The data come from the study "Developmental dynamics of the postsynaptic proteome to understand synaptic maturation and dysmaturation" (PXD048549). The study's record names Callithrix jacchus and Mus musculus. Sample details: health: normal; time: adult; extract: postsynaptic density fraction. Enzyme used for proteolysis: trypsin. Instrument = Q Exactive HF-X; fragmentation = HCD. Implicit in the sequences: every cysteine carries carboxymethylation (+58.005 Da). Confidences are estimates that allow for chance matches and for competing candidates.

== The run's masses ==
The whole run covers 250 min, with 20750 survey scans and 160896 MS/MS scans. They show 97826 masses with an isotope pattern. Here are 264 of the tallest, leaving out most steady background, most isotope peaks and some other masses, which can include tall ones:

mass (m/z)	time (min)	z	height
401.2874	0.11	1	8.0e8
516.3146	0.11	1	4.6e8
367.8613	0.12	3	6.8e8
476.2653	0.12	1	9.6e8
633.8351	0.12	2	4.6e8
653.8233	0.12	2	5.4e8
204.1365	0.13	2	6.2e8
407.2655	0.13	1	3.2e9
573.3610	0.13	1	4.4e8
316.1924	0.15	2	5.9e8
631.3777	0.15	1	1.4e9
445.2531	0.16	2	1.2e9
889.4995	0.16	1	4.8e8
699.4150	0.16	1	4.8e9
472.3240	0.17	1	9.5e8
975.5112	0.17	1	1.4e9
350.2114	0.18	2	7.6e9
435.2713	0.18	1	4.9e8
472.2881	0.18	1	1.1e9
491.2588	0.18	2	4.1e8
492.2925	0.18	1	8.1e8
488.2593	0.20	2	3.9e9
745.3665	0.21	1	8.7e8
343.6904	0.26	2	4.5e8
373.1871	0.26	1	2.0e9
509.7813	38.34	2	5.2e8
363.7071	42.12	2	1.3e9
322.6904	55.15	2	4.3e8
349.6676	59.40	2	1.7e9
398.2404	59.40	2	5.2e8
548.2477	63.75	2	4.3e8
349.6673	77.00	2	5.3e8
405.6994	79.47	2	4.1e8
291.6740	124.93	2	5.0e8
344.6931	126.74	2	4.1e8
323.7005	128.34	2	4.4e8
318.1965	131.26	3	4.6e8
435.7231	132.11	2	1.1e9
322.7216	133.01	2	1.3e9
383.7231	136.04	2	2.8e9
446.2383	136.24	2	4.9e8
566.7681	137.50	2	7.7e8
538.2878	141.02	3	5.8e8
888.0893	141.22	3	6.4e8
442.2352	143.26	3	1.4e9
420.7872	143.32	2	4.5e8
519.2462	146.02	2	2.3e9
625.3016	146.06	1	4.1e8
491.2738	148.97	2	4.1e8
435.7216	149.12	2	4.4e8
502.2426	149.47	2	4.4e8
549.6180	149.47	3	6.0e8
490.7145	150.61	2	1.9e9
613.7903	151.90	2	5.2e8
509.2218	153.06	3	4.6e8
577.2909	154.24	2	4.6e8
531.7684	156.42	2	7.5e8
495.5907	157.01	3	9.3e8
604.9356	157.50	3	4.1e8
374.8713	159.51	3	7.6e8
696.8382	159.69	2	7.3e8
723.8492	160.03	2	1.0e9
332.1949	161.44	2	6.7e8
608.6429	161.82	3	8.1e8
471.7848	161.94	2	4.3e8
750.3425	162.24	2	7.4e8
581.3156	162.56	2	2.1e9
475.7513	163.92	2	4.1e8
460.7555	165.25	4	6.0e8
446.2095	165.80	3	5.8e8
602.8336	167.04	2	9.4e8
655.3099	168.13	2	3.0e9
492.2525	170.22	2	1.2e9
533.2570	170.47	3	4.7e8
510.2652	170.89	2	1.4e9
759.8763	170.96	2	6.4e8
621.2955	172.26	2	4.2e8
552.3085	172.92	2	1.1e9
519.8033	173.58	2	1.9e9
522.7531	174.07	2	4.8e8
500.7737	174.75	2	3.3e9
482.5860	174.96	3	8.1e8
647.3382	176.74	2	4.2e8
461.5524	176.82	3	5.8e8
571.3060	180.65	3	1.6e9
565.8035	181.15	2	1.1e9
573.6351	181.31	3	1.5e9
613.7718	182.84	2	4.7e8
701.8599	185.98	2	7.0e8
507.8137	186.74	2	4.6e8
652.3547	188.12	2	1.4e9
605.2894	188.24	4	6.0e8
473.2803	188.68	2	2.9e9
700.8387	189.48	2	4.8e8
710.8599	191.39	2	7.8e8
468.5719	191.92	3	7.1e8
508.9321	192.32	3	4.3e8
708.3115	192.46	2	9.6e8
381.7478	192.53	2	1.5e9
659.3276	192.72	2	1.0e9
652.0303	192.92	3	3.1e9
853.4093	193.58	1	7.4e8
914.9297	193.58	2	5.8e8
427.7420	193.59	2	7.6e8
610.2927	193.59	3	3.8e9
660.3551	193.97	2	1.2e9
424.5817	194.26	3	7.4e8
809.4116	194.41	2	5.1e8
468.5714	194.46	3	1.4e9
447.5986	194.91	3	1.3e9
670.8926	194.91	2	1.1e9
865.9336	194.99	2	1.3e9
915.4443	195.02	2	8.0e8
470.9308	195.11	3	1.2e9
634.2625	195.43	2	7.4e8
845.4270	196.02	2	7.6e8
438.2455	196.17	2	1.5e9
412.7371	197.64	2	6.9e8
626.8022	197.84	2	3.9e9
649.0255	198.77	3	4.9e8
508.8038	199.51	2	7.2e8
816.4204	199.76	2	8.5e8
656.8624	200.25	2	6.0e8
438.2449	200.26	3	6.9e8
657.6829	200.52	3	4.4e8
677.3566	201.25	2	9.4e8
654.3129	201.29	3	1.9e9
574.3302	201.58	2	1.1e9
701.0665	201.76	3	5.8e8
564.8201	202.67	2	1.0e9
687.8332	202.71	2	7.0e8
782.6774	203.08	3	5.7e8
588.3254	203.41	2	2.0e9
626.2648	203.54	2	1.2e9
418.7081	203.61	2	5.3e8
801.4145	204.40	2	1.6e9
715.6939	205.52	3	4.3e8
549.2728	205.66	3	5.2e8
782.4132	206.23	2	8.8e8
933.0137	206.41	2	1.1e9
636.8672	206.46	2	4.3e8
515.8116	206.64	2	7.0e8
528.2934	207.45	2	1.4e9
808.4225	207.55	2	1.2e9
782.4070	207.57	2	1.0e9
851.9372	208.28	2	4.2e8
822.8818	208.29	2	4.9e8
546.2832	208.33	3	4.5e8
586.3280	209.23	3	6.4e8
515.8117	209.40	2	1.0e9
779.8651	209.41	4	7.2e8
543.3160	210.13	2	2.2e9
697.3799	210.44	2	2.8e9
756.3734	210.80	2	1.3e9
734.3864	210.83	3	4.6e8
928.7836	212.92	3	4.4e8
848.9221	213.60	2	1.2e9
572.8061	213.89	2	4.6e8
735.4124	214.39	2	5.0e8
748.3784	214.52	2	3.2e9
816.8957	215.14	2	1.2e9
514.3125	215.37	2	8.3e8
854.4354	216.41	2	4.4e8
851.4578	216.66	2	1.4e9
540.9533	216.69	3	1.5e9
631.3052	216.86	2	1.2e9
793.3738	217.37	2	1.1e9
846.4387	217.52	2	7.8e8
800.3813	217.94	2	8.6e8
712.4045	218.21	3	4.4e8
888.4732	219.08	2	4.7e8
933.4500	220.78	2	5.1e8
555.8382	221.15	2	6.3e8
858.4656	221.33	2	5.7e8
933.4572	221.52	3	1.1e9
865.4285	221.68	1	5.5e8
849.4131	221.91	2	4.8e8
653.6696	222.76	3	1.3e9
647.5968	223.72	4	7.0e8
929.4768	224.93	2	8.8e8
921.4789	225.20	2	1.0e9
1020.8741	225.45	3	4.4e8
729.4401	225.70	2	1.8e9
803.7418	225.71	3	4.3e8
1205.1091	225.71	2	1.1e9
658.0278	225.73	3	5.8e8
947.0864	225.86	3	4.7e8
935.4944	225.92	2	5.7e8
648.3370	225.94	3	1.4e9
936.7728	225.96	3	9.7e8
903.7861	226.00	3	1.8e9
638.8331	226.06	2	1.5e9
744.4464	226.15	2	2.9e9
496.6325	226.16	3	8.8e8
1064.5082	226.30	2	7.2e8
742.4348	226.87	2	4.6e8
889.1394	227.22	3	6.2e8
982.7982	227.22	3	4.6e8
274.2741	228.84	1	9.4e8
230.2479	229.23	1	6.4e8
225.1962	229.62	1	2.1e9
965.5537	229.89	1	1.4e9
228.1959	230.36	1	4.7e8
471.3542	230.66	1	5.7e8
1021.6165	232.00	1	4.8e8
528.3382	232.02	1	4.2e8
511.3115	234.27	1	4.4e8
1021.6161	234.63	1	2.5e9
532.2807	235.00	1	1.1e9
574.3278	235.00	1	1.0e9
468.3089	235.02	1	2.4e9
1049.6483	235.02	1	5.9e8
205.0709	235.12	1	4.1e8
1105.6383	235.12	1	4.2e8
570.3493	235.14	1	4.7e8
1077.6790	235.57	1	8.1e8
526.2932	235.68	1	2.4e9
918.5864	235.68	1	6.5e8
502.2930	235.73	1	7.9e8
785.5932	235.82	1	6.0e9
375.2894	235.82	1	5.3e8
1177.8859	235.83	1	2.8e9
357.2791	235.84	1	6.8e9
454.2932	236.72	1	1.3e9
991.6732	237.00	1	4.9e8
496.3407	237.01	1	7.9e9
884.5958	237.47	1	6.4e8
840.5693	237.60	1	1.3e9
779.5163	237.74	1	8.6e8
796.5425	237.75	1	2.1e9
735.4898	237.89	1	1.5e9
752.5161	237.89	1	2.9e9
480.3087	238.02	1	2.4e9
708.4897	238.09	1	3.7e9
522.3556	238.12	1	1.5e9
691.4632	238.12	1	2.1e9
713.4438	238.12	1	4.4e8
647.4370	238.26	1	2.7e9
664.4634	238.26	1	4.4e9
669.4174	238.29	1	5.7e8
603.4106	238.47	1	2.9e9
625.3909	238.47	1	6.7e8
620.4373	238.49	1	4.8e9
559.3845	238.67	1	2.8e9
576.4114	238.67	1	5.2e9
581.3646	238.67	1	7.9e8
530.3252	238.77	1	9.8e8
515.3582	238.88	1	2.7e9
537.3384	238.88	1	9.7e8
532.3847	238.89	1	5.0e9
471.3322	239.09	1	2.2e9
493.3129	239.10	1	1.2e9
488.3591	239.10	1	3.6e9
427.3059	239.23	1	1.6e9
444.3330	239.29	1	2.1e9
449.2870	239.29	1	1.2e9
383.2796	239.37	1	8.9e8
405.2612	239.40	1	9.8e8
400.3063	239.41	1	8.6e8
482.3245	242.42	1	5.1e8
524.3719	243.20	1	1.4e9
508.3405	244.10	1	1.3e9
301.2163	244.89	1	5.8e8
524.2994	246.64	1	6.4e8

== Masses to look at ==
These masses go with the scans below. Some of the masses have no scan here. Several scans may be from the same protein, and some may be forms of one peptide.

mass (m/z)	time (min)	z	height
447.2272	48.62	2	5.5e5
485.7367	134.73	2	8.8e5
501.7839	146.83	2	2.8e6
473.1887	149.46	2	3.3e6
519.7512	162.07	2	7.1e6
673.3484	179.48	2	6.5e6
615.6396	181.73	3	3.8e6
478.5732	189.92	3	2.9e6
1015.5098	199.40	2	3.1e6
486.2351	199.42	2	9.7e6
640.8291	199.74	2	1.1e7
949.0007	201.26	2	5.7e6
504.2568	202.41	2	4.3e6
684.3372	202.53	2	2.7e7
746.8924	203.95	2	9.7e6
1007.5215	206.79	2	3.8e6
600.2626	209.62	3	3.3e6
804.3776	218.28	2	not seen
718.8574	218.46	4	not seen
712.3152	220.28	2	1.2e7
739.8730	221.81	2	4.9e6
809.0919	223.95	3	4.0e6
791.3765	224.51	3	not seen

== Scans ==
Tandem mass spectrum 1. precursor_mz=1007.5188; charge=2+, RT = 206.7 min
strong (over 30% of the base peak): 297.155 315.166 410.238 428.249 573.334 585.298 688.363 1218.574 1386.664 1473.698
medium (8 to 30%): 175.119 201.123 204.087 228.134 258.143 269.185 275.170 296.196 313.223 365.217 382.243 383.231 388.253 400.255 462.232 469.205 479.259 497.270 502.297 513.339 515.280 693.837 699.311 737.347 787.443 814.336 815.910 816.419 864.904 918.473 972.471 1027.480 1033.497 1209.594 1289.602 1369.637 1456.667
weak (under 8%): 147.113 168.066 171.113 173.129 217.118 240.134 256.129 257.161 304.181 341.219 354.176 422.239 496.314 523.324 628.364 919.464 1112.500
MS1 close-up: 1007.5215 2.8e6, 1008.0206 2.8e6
Candidates, best first:
* ISLGGISPAGQDMVDANLQK | 0.99
Identified fragments:
y1+ 147.113
internal LG 171.113
a2+ 173.129
b2+ 201.123
internal NL 228.134
internal SPA 256.129
y2-H2O+ 257.161
y2-NH3+ 258.143
y2+ 275.170
b3-H2O+ 296.196
internal SLGG 315.166
internal LGGI 341.219
internal PAGQ 354.176
y3+ 388.253
a5+ 400.255
b5-H2O+ 410.238
b5+ 428.249
internal PAGQD 469.205
y4+ 502.297
b6-H2O+ 523.324
y5+ 573.334
b7+ 628.364
y6+ 688.363
y13++ 693.837
y14++ 737.347
y8+ 918.473
y9+ 1033.497
b13-H2O+ 1209.594
y11+ 1218.574
y12+ 1289.602
y13-NH3+ 1369.637
y13+ 1386.664
y14-NH3+ 1456.667
y14+ 1473.698

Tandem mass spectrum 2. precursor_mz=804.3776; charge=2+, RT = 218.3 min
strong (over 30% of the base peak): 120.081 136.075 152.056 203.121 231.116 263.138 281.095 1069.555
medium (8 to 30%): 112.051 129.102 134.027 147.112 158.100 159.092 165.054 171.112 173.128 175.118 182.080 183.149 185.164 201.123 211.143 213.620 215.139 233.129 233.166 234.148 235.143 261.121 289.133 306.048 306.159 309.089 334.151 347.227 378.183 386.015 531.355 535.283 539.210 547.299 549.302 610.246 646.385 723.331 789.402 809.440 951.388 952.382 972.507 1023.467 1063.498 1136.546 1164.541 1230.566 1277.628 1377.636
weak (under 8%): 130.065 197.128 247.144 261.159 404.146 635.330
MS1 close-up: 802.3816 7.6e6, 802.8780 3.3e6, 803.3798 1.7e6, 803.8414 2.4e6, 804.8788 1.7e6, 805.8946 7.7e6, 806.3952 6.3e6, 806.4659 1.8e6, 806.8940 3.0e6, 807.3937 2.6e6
Candidates, best first:
* MVFCPYYDAILSK | 0.99
Identified fragments:
imm F 120.081
y1-H2O+ 129.102
imm Y 136.075
y1+ 147.112
a2+ 203.121
b2+ 231.116
y2+ 234.148
y3+ 347.227
b3+ 378.183
y5+ 531.355
y9++ 535.283
b4+ 539.210
internal PYYDA 610.246
y6+ 646.385
internal PYYDAI 723.331
y7+ 809.440
y8+ 972.507
y9+ 1069.555
y10+ 1230.566
y11+ 1377.636

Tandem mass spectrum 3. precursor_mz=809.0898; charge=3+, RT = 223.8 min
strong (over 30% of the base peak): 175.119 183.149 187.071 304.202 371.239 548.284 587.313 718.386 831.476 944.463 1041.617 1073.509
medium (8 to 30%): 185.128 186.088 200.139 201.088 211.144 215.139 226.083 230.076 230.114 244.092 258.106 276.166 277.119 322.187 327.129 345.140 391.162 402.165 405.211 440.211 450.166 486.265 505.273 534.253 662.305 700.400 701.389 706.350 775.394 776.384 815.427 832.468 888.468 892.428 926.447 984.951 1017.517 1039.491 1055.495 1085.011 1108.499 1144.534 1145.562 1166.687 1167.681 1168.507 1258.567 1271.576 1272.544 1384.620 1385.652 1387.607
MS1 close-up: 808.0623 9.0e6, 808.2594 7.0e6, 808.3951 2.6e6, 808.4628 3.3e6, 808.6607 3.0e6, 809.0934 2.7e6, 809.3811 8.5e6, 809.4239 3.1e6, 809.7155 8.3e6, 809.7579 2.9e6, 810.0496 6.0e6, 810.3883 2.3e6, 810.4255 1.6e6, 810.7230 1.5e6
Candidates, best first:
* IANDNSLNHEYLPILGLPEFR | 0.90
Identified fragments:
y1+ 175.119
b2+ 185.128
y2+ 322.187
y4+ 548.284
y6+ 718.386
y7+ 831.476
y9+ 1041.617
b10+ 1108.499
b11+ 1271.576

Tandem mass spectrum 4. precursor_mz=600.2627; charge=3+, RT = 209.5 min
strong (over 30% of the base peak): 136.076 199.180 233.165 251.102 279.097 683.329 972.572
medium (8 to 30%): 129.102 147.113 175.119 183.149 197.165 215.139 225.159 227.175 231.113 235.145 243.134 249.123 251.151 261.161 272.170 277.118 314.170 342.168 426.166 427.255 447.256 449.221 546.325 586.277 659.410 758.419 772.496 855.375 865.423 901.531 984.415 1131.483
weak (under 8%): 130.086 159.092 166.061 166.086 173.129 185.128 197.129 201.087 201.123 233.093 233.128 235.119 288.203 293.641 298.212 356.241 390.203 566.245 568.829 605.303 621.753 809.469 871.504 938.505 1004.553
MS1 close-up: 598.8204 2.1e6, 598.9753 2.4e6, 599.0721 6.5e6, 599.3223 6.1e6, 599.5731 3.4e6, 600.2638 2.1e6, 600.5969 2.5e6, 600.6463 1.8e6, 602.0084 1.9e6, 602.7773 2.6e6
Candidates, best first:
* DYFLEFEGDPHCLR | 0.99
Identified fragments:
imm Y 136.076
y1+ 175.119
internal LE-CO 215.139
internal FL-CO 233.165
internal PH 235.119
internal LE 243.134
internal EF-CO 249.123
a2+ 251.102
internal FL 261.161
internal EF 277.118
b2+ 279.097
y2+ 288.203
y4++ 293.641
y5++ 342.168
internal FLE 390.203
b3+ 426.166
y3+ 449.221
y9++ 566.245
y4+ 586.277
y5+ 683.329
y7+ 855.375
y8+ 984.415
y9+ 1131.483

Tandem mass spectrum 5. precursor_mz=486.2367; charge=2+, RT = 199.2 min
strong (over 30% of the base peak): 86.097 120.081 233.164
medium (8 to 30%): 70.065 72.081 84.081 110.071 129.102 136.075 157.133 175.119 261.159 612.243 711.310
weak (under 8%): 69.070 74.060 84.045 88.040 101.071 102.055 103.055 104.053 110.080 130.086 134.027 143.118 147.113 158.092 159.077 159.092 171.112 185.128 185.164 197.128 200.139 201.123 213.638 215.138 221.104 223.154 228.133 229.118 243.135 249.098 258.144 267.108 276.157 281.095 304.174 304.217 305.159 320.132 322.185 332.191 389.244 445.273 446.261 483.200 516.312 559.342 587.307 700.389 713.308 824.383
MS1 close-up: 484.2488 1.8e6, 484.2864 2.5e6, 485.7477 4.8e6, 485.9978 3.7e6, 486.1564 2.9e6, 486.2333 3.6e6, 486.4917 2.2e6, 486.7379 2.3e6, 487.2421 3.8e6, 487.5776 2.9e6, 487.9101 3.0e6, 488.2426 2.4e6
Candidates, best first:
* FLVECFR | 0.99
Identified fragments:
imm V 72.081
imm E-H2O 84.045
imm L/I 86.097
imm E 102.055
imm F 120.081
y1-NH3+ 158.092
y1+ 175.119
internal VE-CO 201.123
internal VE 229.118
a2+ 233.164
b2+ 261.159
y2-H2O+ 304.174
y2-NH3+ 305.159
y2+ 322.185
y3+ 483.200
y4+ 612.243
y5+ 711.310

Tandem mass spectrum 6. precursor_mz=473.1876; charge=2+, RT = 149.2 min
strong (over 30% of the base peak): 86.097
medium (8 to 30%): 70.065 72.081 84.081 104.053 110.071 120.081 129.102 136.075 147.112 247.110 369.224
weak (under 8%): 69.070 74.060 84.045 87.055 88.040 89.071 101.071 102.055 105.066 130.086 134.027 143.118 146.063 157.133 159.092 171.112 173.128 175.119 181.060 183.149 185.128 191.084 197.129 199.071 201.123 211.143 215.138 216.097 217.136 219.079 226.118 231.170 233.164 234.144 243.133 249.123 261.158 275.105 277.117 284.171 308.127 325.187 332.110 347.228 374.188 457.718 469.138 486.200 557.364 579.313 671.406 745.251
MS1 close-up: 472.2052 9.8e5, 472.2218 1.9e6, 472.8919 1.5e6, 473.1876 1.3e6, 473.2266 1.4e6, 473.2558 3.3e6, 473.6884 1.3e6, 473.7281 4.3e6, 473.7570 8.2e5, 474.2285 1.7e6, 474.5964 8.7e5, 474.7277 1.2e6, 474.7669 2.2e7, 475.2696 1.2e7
Candidates, best first:
* LSFECCK | 0.95
Identified fragments:
imm E-H2O 84.045
imm K-NH3 84.081
imm L/I 86.097
imm E 102.055
imm F 120.081
y1-H2O+ 129.102
y1-NH3+ 130.086
y1+ 147.112
a2+ 173.128
b2+ 201.123
y2+ 308.127
y3+ 469.138
y5+ 745.251
Another precursor seems to contribute: ICNPIISK [z=2] - y2+ 234.144, b2+ 275.105, y3+ 347.228, b4+ 486.200, y5+ 557.364, y6+ 671.406

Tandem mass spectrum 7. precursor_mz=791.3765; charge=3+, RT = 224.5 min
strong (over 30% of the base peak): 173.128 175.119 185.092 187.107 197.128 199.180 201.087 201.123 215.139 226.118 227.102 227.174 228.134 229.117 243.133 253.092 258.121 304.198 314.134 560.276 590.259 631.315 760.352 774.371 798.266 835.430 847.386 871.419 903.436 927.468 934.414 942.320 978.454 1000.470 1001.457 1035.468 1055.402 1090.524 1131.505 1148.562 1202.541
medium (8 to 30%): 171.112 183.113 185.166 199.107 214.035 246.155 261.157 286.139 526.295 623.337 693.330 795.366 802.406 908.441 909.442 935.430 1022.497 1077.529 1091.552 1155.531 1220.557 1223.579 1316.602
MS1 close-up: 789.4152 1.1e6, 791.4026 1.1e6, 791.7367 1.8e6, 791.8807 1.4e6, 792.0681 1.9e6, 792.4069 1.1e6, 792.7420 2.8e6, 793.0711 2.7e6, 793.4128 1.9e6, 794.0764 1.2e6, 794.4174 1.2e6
Candidates, best first:
* SVLSVCFPGCLLTSSEAEQQR at M+2 | 0.90
Identified fragments:
y1+ 175.119
b2+ 187.107
y4+ 560.276
y5+ 631.315
y6+ 760.352
y7+ 847.386
y8+ 934.414
y9+ 1035.468
y10-NH3+ 1131.505
y10+ 1148.562

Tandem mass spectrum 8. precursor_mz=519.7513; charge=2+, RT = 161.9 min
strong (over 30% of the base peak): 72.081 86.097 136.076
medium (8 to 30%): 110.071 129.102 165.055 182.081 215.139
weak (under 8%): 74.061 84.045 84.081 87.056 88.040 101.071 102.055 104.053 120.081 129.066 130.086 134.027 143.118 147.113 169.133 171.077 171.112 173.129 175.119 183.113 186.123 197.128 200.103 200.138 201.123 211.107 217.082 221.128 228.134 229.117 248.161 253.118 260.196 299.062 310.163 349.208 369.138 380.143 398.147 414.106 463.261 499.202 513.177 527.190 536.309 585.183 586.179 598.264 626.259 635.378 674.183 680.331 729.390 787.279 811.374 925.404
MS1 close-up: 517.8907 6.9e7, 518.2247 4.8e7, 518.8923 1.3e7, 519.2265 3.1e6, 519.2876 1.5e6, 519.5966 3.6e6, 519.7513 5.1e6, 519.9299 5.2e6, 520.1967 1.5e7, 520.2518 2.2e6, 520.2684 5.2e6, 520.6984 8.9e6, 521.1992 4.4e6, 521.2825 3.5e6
Candidates, best first:
* INMCGLTTK | 0.99
Identified fragments:
imm T 74.061
imm K-NH3 84.081
imm L/I 86.097
imm N 87.056
imm M 104.053
y1-H2O+ 129.102
y1-NH3+ 130.086
y1+ 147.113
a2+ 200.138
b2-NH3+ 211.107
b2+ 228.134
y2+ 248.161
y3+ 349.208
y6+ 680.331
y7+ 811.374
y8+ 925.404

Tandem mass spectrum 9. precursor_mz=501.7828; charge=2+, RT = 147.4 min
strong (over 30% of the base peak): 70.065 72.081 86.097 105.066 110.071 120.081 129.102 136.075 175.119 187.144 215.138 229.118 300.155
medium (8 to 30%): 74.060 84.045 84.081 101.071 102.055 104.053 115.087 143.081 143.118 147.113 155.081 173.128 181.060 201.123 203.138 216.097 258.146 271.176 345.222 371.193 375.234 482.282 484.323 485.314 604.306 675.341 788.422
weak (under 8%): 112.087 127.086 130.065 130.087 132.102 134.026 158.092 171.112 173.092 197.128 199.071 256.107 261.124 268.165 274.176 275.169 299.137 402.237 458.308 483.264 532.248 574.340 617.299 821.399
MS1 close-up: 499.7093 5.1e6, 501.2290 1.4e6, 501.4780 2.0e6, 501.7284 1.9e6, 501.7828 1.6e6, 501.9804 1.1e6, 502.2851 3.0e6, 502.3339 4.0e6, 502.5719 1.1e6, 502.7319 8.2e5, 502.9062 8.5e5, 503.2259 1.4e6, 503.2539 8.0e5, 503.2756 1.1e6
Candidates, best first:
* TLLANDSLR | 0.99
Identified fragments:
a1+ 74.060
imm L/I 86.097
imm R-NH3 112.087
y1-NH3+ 158.092
y1+ 175.119
a2+ 187.144
b2-H2O+ 197.128
b2+ 215.138
y2-NH3+ 271.176
y3+ 375.234
y5+ 604.306
y6+ 675.341
y7+ 788.422

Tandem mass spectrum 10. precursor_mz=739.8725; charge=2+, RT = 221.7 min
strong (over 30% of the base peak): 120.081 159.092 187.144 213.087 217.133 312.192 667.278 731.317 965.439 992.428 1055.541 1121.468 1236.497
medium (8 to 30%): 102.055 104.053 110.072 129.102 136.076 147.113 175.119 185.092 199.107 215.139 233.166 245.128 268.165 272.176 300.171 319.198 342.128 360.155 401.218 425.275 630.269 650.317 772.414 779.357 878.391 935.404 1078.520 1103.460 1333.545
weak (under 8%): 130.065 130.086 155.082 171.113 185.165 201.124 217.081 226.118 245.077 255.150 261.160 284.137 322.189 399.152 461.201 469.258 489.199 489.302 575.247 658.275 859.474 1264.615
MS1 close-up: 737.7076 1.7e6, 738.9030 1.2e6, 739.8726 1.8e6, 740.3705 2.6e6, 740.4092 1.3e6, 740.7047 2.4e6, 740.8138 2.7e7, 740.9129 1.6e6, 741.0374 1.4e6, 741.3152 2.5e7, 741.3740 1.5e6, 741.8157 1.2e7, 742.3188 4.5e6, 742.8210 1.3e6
Candidates, best first:
* TLWIWECGLTAK | 0.99
Identified fragments:
imm E 102.055
y1-H2O+ 129.102
y1-NH3+ 130.086
y1+ 147.113
imm W 159.092
a2+ 187.144
y2-NH3+ 201.124
b2+ 215.139
y3+ 319.198
b3+ 401.218
y5+ 489.302
y6+ 650.317
y7+ 779.357
y8+ 965.439
y9+ 1078.520
Another precursor seems to contribute: FPDEGGFTCFFR [z=2] - y1+ 175.119, b2+ 245.128, y2+ 322.189, b3+ 360.155, y3+ 469.258, b4+ 489.199, y4+ 630.269, y5+ 731.317, y6+ 878.391, y7+ 935.404, y8+ 992.428, y9+ 1121.468, y10+ 1236.497, y11+ 1333.545

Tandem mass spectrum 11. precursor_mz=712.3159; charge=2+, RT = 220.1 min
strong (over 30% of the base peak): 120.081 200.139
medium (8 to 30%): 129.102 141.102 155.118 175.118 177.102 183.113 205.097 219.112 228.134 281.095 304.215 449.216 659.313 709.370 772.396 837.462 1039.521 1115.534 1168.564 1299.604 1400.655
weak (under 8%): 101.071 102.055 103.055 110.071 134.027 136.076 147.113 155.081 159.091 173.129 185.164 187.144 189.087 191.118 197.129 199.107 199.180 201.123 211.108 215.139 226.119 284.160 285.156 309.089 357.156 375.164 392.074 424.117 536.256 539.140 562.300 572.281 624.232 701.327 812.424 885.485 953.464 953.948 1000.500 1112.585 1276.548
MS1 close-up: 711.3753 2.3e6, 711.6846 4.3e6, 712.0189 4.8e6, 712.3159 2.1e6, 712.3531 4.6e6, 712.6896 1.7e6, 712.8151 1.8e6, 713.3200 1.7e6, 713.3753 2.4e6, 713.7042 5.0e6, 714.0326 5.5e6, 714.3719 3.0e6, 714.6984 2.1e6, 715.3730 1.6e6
Candidates, best first:
* FCDDILSSYFR | 0.99
Identified fragments:
imm F 120.081
imm Y 136.076
y1+ 175.118
a2+ 281.095
b2+ 309.089
internal CDD 392.074
b3+ 424.117
b4+ 539.140
y4+ 572.281
y5+ 659.313
y6+ 772.396
y7+ 885.485
y8+ 1000.500
y9+ 1115.534
y10+ 1276.548

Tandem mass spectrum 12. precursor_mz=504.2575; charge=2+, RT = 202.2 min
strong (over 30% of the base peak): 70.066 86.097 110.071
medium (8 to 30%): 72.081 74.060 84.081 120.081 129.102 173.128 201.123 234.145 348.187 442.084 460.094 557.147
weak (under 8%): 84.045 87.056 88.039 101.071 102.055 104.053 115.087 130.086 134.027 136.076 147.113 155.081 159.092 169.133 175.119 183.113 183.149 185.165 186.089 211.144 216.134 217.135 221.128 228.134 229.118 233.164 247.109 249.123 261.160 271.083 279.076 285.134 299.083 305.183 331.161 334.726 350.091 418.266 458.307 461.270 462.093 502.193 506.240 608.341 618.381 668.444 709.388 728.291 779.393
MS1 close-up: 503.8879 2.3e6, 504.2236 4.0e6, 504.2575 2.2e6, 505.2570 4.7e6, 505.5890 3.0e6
Candidates, best first:
* DLCSILASK | 0.99
Identified fragments:
imm K-NH3 84.081
imm L/I 86.097
a1+ 88.039
y1-H2O+ 129.102
y1-NH3+ 130.086
y1+ 147.113
a2+ 201.123
y2-H2O+ 216.134
b2+ 229.118
y2+ 234.145
y3+ 305.183
y4+ 418.266
y6+ 618.381
y7+ 779.393

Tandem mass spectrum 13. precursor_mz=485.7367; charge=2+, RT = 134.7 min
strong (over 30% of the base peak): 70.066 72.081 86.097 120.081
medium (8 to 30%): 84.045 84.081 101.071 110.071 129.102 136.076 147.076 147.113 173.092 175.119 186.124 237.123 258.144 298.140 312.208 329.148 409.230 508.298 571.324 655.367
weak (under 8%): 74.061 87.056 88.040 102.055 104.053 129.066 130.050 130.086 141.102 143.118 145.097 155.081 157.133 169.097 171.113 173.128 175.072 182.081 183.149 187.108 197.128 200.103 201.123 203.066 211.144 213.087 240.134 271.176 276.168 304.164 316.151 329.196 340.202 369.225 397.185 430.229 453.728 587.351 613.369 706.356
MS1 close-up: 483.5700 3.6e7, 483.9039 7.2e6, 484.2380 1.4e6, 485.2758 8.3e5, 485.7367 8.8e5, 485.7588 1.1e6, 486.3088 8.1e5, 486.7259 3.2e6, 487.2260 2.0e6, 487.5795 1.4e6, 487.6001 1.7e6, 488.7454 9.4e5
Candidates, best first:
* TYTMEGIR | 0.90
Identified fragments:
a1+ 74.061
imm E-H2O 84.045
imm L/I 86.097
imm E 102.055
imm M 104.053
imm Y 136.076
y1+ 175.119
a2+ 237.123
y2-NH3+ 271.176
y6+ 706.356

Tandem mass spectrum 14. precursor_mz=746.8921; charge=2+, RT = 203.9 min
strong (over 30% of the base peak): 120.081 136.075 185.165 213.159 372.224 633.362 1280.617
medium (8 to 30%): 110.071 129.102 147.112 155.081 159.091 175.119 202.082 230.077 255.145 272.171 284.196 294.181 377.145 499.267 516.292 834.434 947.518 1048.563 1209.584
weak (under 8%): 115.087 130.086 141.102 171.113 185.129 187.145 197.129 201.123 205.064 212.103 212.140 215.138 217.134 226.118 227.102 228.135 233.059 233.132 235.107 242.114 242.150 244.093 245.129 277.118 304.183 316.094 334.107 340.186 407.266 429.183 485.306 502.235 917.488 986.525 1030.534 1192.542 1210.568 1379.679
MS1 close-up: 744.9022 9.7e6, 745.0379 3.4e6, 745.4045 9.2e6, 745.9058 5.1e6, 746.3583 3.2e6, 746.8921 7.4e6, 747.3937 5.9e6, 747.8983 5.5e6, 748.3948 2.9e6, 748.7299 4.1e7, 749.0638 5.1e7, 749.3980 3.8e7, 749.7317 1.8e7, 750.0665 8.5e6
Candidates, best first:
* IVACTLSNPELFK | 0.99
Identified fragments:
imm F 120.081
y1-H2O+ 129.102
y1-NH3+ 130.086
y1+ 147.112
internal VA 171.113
a2+ 185.165
internal TL-CO 187.145
internal TL-H2O 197.129
internal LS 201.123
internal SN 202.082
internal AC-CO 205.064
internal NP 212.103
b2+ 213.159
internal TL 215.138
internal PE 227.102
internal AC 233.059
b3+ 284.196
y2+ 294.181
internal ACT-H2O 316.094
internal ACT 334.107
internal PEL 340.186
y3+ 407.266
y5+ 633.362
y7+ 834.434
y8+ 947.518
y9+ 1048.563
y10-NH3+ 1192.542
y10+ 1209.584
y11+ 1280.617
y12+ 1379.679

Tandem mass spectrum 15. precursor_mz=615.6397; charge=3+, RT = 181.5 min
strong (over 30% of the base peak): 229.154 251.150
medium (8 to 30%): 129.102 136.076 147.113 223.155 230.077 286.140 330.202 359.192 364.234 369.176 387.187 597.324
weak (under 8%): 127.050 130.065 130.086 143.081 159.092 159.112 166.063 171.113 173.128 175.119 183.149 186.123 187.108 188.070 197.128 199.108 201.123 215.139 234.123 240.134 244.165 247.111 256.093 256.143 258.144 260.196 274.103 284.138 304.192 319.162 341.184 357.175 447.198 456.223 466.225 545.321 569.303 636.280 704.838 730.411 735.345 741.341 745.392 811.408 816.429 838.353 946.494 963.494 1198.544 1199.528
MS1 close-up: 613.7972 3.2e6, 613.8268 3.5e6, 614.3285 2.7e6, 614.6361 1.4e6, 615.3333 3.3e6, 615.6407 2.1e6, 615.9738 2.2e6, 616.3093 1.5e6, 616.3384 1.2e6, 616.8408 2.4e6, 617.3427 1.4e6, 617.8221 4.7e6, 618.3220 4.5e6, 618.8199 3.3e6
Candidates, best first:
* LHIPWGDNTNQLHGDK | 0.99
Identified fragments:
y1-H2O+ 129.102
y1-NH3+ 130.086
y1+ 147.113
imm W 159.092
a2+ 223.155
b2+ 251.150
y3+ 319.162
b3+ 364.234
y4+ 456.223
y5+ 569.303
y13++ 741.341
y7+ 811.408
y11+ 1198.544

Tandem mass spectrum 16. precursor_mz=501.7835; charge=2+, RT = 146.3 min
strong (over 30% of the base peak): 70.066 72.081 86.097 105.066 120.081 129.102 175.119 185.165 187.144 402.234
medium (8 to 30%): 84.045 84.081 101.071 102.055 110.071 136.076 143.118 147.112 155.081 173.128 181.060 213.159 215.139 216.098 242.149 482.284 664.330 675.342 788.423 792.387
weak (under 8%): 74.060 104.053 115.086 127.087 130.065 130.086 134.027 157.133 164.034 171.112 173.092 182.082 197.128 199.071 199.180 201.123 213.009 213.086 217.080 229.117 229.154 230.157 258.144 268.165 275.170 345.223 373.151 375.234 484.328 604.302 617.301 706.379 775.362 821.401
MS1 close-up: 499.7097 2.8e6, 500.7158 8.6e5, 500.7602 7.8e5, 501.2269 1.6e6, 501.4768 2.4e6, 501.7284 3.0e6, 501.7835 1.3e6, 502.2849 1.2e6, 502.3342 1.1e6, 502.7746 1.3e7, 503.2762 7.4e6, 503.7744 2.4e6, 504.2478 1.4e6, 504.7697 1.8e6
Same precursor as scan 9. Shared peaks include that scan's b2+, y1+, y3+, y5+, y6+ and y7+.
Candidates, best first:
* TLLANDSLR | 0.99
Identified fragments:
a1+ 74.060
imm L/I 86.097
y1+ 175.119
a2+ 187.144
b2-H2O+ 197.128
b2+ 215.139
y3+ 375.234
y5+ 604.302
y6+ 675.342
y7+ 788.423

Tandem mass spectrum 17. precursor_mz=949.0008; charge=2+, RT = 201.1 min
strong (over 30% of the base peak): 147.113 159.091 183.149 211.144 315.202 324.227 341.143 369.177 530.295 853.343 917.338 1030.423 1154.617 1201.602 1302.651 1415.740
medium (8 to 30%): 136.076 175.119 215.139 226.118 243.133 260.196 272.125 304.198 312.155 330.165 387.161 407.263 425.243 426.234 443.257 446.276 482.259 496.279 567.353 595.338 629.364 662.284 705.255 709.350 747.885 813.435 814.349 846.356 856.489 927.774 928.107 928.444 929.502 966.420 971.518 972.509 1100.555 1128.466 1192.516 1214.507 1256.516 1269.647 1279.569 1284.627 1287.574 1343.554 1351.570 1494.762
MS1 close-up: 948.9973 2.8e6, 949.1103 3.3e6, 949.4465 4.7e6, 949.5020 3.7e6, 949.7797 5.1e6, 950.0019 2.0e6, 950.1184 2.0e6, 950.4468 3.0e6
Candidates, best first:
* GDVPILTTEDNIVSQPAK | 0.99
Identified fragments:
y1+ 147.113
b3+ 272.125
internal DVP 312.155
y3+ 315.202
internal PIL 324.227
b4+ 369.177
y4-NH3+ 426.234
y4+ 443.257
b5+ 482.259
y5+ 530.295
a6+ 567.353
b6+ 595.338
y6+ 629.364
y15++ 813.435
y8+ 856.489
y9+ 971.518
y10+ 1100.555
y11+ 1201.602
y12-H2O+ 1284.627
y12+ 1302.651
y13+ 1415.740

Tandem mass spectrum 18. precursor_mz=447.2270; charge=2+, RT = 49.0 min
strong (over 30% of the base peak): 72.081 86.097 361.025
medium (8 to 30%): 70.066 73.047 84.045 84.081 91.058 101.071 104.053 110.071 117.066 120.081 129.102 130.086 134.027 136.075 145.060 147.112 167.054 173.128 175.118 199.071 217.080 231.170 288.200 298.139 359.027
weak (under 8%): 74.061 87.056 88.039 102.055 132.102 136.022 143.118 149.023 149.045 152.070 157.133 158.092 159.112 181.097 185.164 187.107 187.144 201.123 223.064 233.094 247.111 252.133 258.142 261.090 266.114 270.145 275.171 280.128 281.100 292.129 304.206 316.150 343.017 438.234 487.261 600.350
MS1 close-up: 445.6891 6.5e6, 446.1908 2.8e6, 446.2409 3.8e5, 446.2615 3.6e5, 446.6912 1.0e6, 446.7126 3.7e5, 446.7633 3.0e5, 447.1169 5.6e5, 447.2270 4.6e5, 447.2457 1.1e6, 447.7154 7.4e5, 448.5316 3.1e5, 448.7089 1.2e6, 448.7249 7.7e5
Candidates, best first: unidentified

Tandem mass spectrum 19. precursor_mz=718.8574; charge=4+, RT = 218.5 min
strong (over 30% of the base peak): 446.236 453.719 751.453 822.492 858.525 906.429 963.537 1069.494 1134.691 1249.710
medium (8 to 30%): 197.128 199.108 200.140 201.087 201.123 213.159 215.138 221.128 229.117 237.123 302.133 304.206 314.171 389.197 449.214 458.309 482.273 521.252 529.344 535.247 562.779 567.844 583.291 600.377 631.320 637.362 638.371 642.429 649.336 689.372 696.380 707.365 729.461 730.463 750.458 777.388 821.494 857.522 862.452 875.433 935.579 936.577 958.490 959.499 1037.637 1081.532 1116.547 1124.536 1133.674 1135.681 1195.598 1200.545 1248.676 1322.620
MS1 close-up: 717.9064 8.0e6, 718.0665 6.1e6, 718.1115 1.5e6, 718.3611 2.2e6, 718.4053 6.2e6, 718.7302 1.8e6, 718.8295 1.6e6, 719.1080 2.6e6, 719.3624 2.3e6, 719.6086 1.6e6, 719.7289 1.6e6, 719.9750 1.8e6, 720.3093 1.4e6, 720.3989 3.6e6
Candidates, best first:
* ELALGHNNLGDMGIAELCPGLLHPSSR | 0.90
Identified fragments:
a2+ 215.138
b3+ 314.171
y4+ 446.236
y9++ 482.273
y10++ 562.779
y5+ 583.291
y6+ 696.380
y9+ 963.537
b11-H2O+ 1116.547
b13+ 1322.620

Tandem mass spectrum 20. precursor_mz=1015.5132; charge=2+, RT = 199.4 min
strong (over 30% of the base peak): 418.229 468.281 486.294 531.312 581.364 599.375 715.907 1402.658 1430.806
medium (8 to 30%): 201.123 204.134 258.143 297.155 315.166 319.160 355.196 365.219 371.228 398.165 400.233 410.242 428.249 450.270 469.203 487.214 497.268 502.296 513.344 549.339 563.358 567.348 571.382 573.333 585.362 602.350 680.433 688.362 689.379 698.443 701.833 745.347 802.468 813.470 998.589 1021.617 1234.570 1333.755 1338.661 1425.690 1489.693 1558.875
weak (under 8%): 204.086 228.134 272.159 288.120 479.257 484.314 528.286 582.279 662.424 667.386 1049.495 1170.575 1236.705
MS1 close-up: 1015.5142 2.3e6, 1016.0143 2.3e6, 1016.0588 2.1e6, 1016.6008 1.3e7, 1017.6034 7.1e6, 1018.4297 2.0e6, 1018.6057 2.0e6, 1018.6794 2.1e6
Relative to scan 1, this peptide measures about 15.99 Da heavier. Shared peaks include that scan's b2+, b5+, y4+, y5+ and y6+. Moved by the same mass, divided by the ion's charge: scan 1's y9+ to 1049.495, y11+ to 1234.570, y13+ to 1402.658, y13++ to 701.833, y14+ to 1489.693.
Candidates, best first:
* ISLGGISPAGQDM(+15.99)VDANLQK | 0.99
Identified fragments:
b2+ 201.123
y2-NH3+ 258.143
b4+ 371.228
b5-H2O+ 410.242
b5+ 428.249
y4+ 502.296
y5+ 573.333
y6+ 688.362
y13++ 701.833
y14++ 745.347
y9+ 1049.495
y11-CH4SO+ 1170.575
y11+ 1234.570
y13-CH4SO+ 1338.661
y13+ 1402.658
y14-CH4SO+ 1425.690
y14+ 1489.693
Another precursor seems to contribute: AISEAGAPPGSAGPLLLQPQR [z=2] - b3+ 272.159, y4+ 528.286, y9+ 1021.617, y12+ 1236.705, y13+ 1333.755, y14+ 1430.806, y16+ 1558.875

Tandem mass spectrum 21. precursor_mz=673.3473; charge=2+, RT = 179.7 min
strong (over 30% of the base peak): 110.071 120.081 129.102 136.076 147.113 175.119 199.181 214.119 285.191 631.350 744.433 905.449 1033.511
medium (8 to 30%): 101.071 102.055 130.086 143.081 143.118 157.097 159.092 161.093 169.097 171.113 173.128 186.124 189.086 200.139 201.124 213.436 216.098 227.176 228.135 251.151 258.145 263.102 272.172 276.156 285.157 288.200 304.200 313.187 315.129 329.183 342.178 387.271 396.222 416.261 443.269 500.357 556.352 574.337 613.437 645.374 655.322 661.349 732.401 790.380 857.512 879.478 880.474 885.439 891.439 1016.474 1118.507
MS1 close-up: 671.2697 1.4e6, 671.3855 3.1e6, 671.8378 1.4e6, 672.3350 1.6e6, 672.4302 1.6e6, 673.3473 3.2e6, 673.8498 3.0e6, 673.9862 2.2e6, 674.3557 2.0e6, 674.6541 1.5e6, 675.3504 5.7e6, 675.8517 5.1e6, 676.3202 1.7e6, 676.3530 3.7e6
Candidates, best first:
* VGGVQCLGGTGALR | 0.99
Identified fragments:
imm Q 101.071
a2+ 129.102
internal LG-CO 143.118
b2+ 157.097
internal LG 171.113
y1+ 175.119
a3+ 186.124
internal VQ-CO 200.139
b3+ 214.119
internal GGT 216.098
internal VQ 228.135
internal GVQ 285.157
a4+ 285.191
y2+ 288.200
b4+ 313.187
internal LGGT 329.183
internal GGVQ 342.178
y4+ 416.261
y7+ 631.350
y8+ 744.433
y9+ 905.449
y10-NH3+ 1016.474
y10+ 1033.511

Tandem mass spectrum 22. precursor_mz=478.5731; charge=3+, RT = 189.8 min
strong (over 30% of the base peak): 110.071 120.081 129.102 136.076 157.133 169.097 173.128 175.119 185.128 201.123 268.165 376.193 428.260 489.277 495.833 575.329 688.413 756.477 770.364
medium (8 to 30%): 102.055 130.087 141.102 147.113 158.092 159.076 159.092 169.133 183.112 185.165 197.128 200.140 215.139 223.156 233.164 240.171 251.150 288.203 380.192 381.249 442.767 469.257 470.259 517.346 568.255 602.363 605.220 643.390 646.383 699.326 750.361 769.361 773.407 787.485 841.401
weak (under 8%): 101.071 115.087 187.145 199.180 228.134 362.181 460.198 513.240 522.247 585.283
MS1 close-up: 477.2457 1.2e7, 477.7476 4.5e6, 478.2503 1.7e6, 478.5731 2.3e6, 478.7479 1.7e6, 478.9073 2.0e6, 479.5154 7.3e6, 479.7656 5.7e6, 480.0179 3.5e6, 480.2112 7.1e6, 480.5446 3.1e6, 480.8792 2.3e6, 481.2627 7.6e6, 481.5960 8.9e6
Candidates, best first:
* DAKECLNLLSNR | 0.90
Identified fragments:
imm E 102.055
y1-NH3+ 158.092
a2+ 159.076
y1+ 175.119
y3+ 376.193
y4+ 489.277
y5+ 602.363
b5+ 605.220

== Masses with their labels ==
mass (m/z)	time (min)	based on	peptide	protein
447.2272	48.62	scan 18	no label	-
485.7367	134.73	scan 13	TYTMEGIR	KIF3B
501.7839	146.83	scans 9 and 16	TLLANDSLR	RNH1
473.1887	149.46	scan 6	LSFECCK	RNH1
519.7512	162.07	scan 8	INMCGLTTK	GOT1
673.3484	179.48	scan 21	VGGVQCLGGTGALR	GOT1
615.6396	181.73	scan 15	LHIPWGDNTNQLHGDK	GNA13
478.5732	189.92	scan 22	DAKECLNLLSNR	MTX3
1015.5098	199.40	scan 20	ISLGGISPAGQDM(+15.99)VDANLQK	MTX3
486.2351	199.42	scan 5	FLVECFR	GNA13
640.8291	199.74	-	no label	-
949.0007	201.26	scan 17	GDVPILTTEDNIVSQPAK	MTX3
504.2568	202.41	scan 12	DLCSILASK	RNH1
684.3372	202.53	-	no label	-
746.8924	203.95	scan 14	IVACTLSNPELFK	GOT1
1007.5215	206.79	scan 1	ISLGGISPAGQDMVDANLQK	MTX3
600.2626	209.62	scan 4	DYFLEFEGDPHCLR	GNA13
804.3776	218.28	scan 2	MVFCPYYDAILSK	TCP11L1
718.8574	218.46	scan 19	ELALGHNNLGDMGIAELCPGLLHPSSR	RNH1
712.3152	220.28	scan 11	FCDDILSSYFR	MTX3
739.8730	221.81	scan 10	TLWIWECGLTAK	RNH1
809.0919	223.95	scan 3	IANDNSLNHEYLPILGLPEFR	GOT1
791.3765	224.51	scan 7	SVLSVCFPGCLLTSSEAEQQR at M+2	GNA13

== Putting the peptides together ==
- Scans 1, 11, 17, 20 and 22: 4 peptides of Metaxin (MTX3, A0A8I3X2L5). These scans cover residues 51-68, 172-183 and 232-262 of its 312 residues.
- Scans 3, 8, 14 and 21: 4 peptides of Aspartate aminotransferase (GOT1, F7HWA1). These scans cover residues 83-103, 123-136, 328-340 and 410-418 of its 435 residues.
- Scans 4, 5, 7 and 15: 4 peptides of G protein subunit alpha 13 (GNA13, U3EV79). These scans cover residues 9-29, 106-121, 307-320 and 325-331 of its 377 residues.
- Scans 6, 9, 10, 12, 16 and 19: 5 peptides of Ribonuclease inhibitor (RNH1, F7HNE6). These scans cover residues 89-95, 217-225, 230-256, 259-270 and 392-400 of its 460 residues.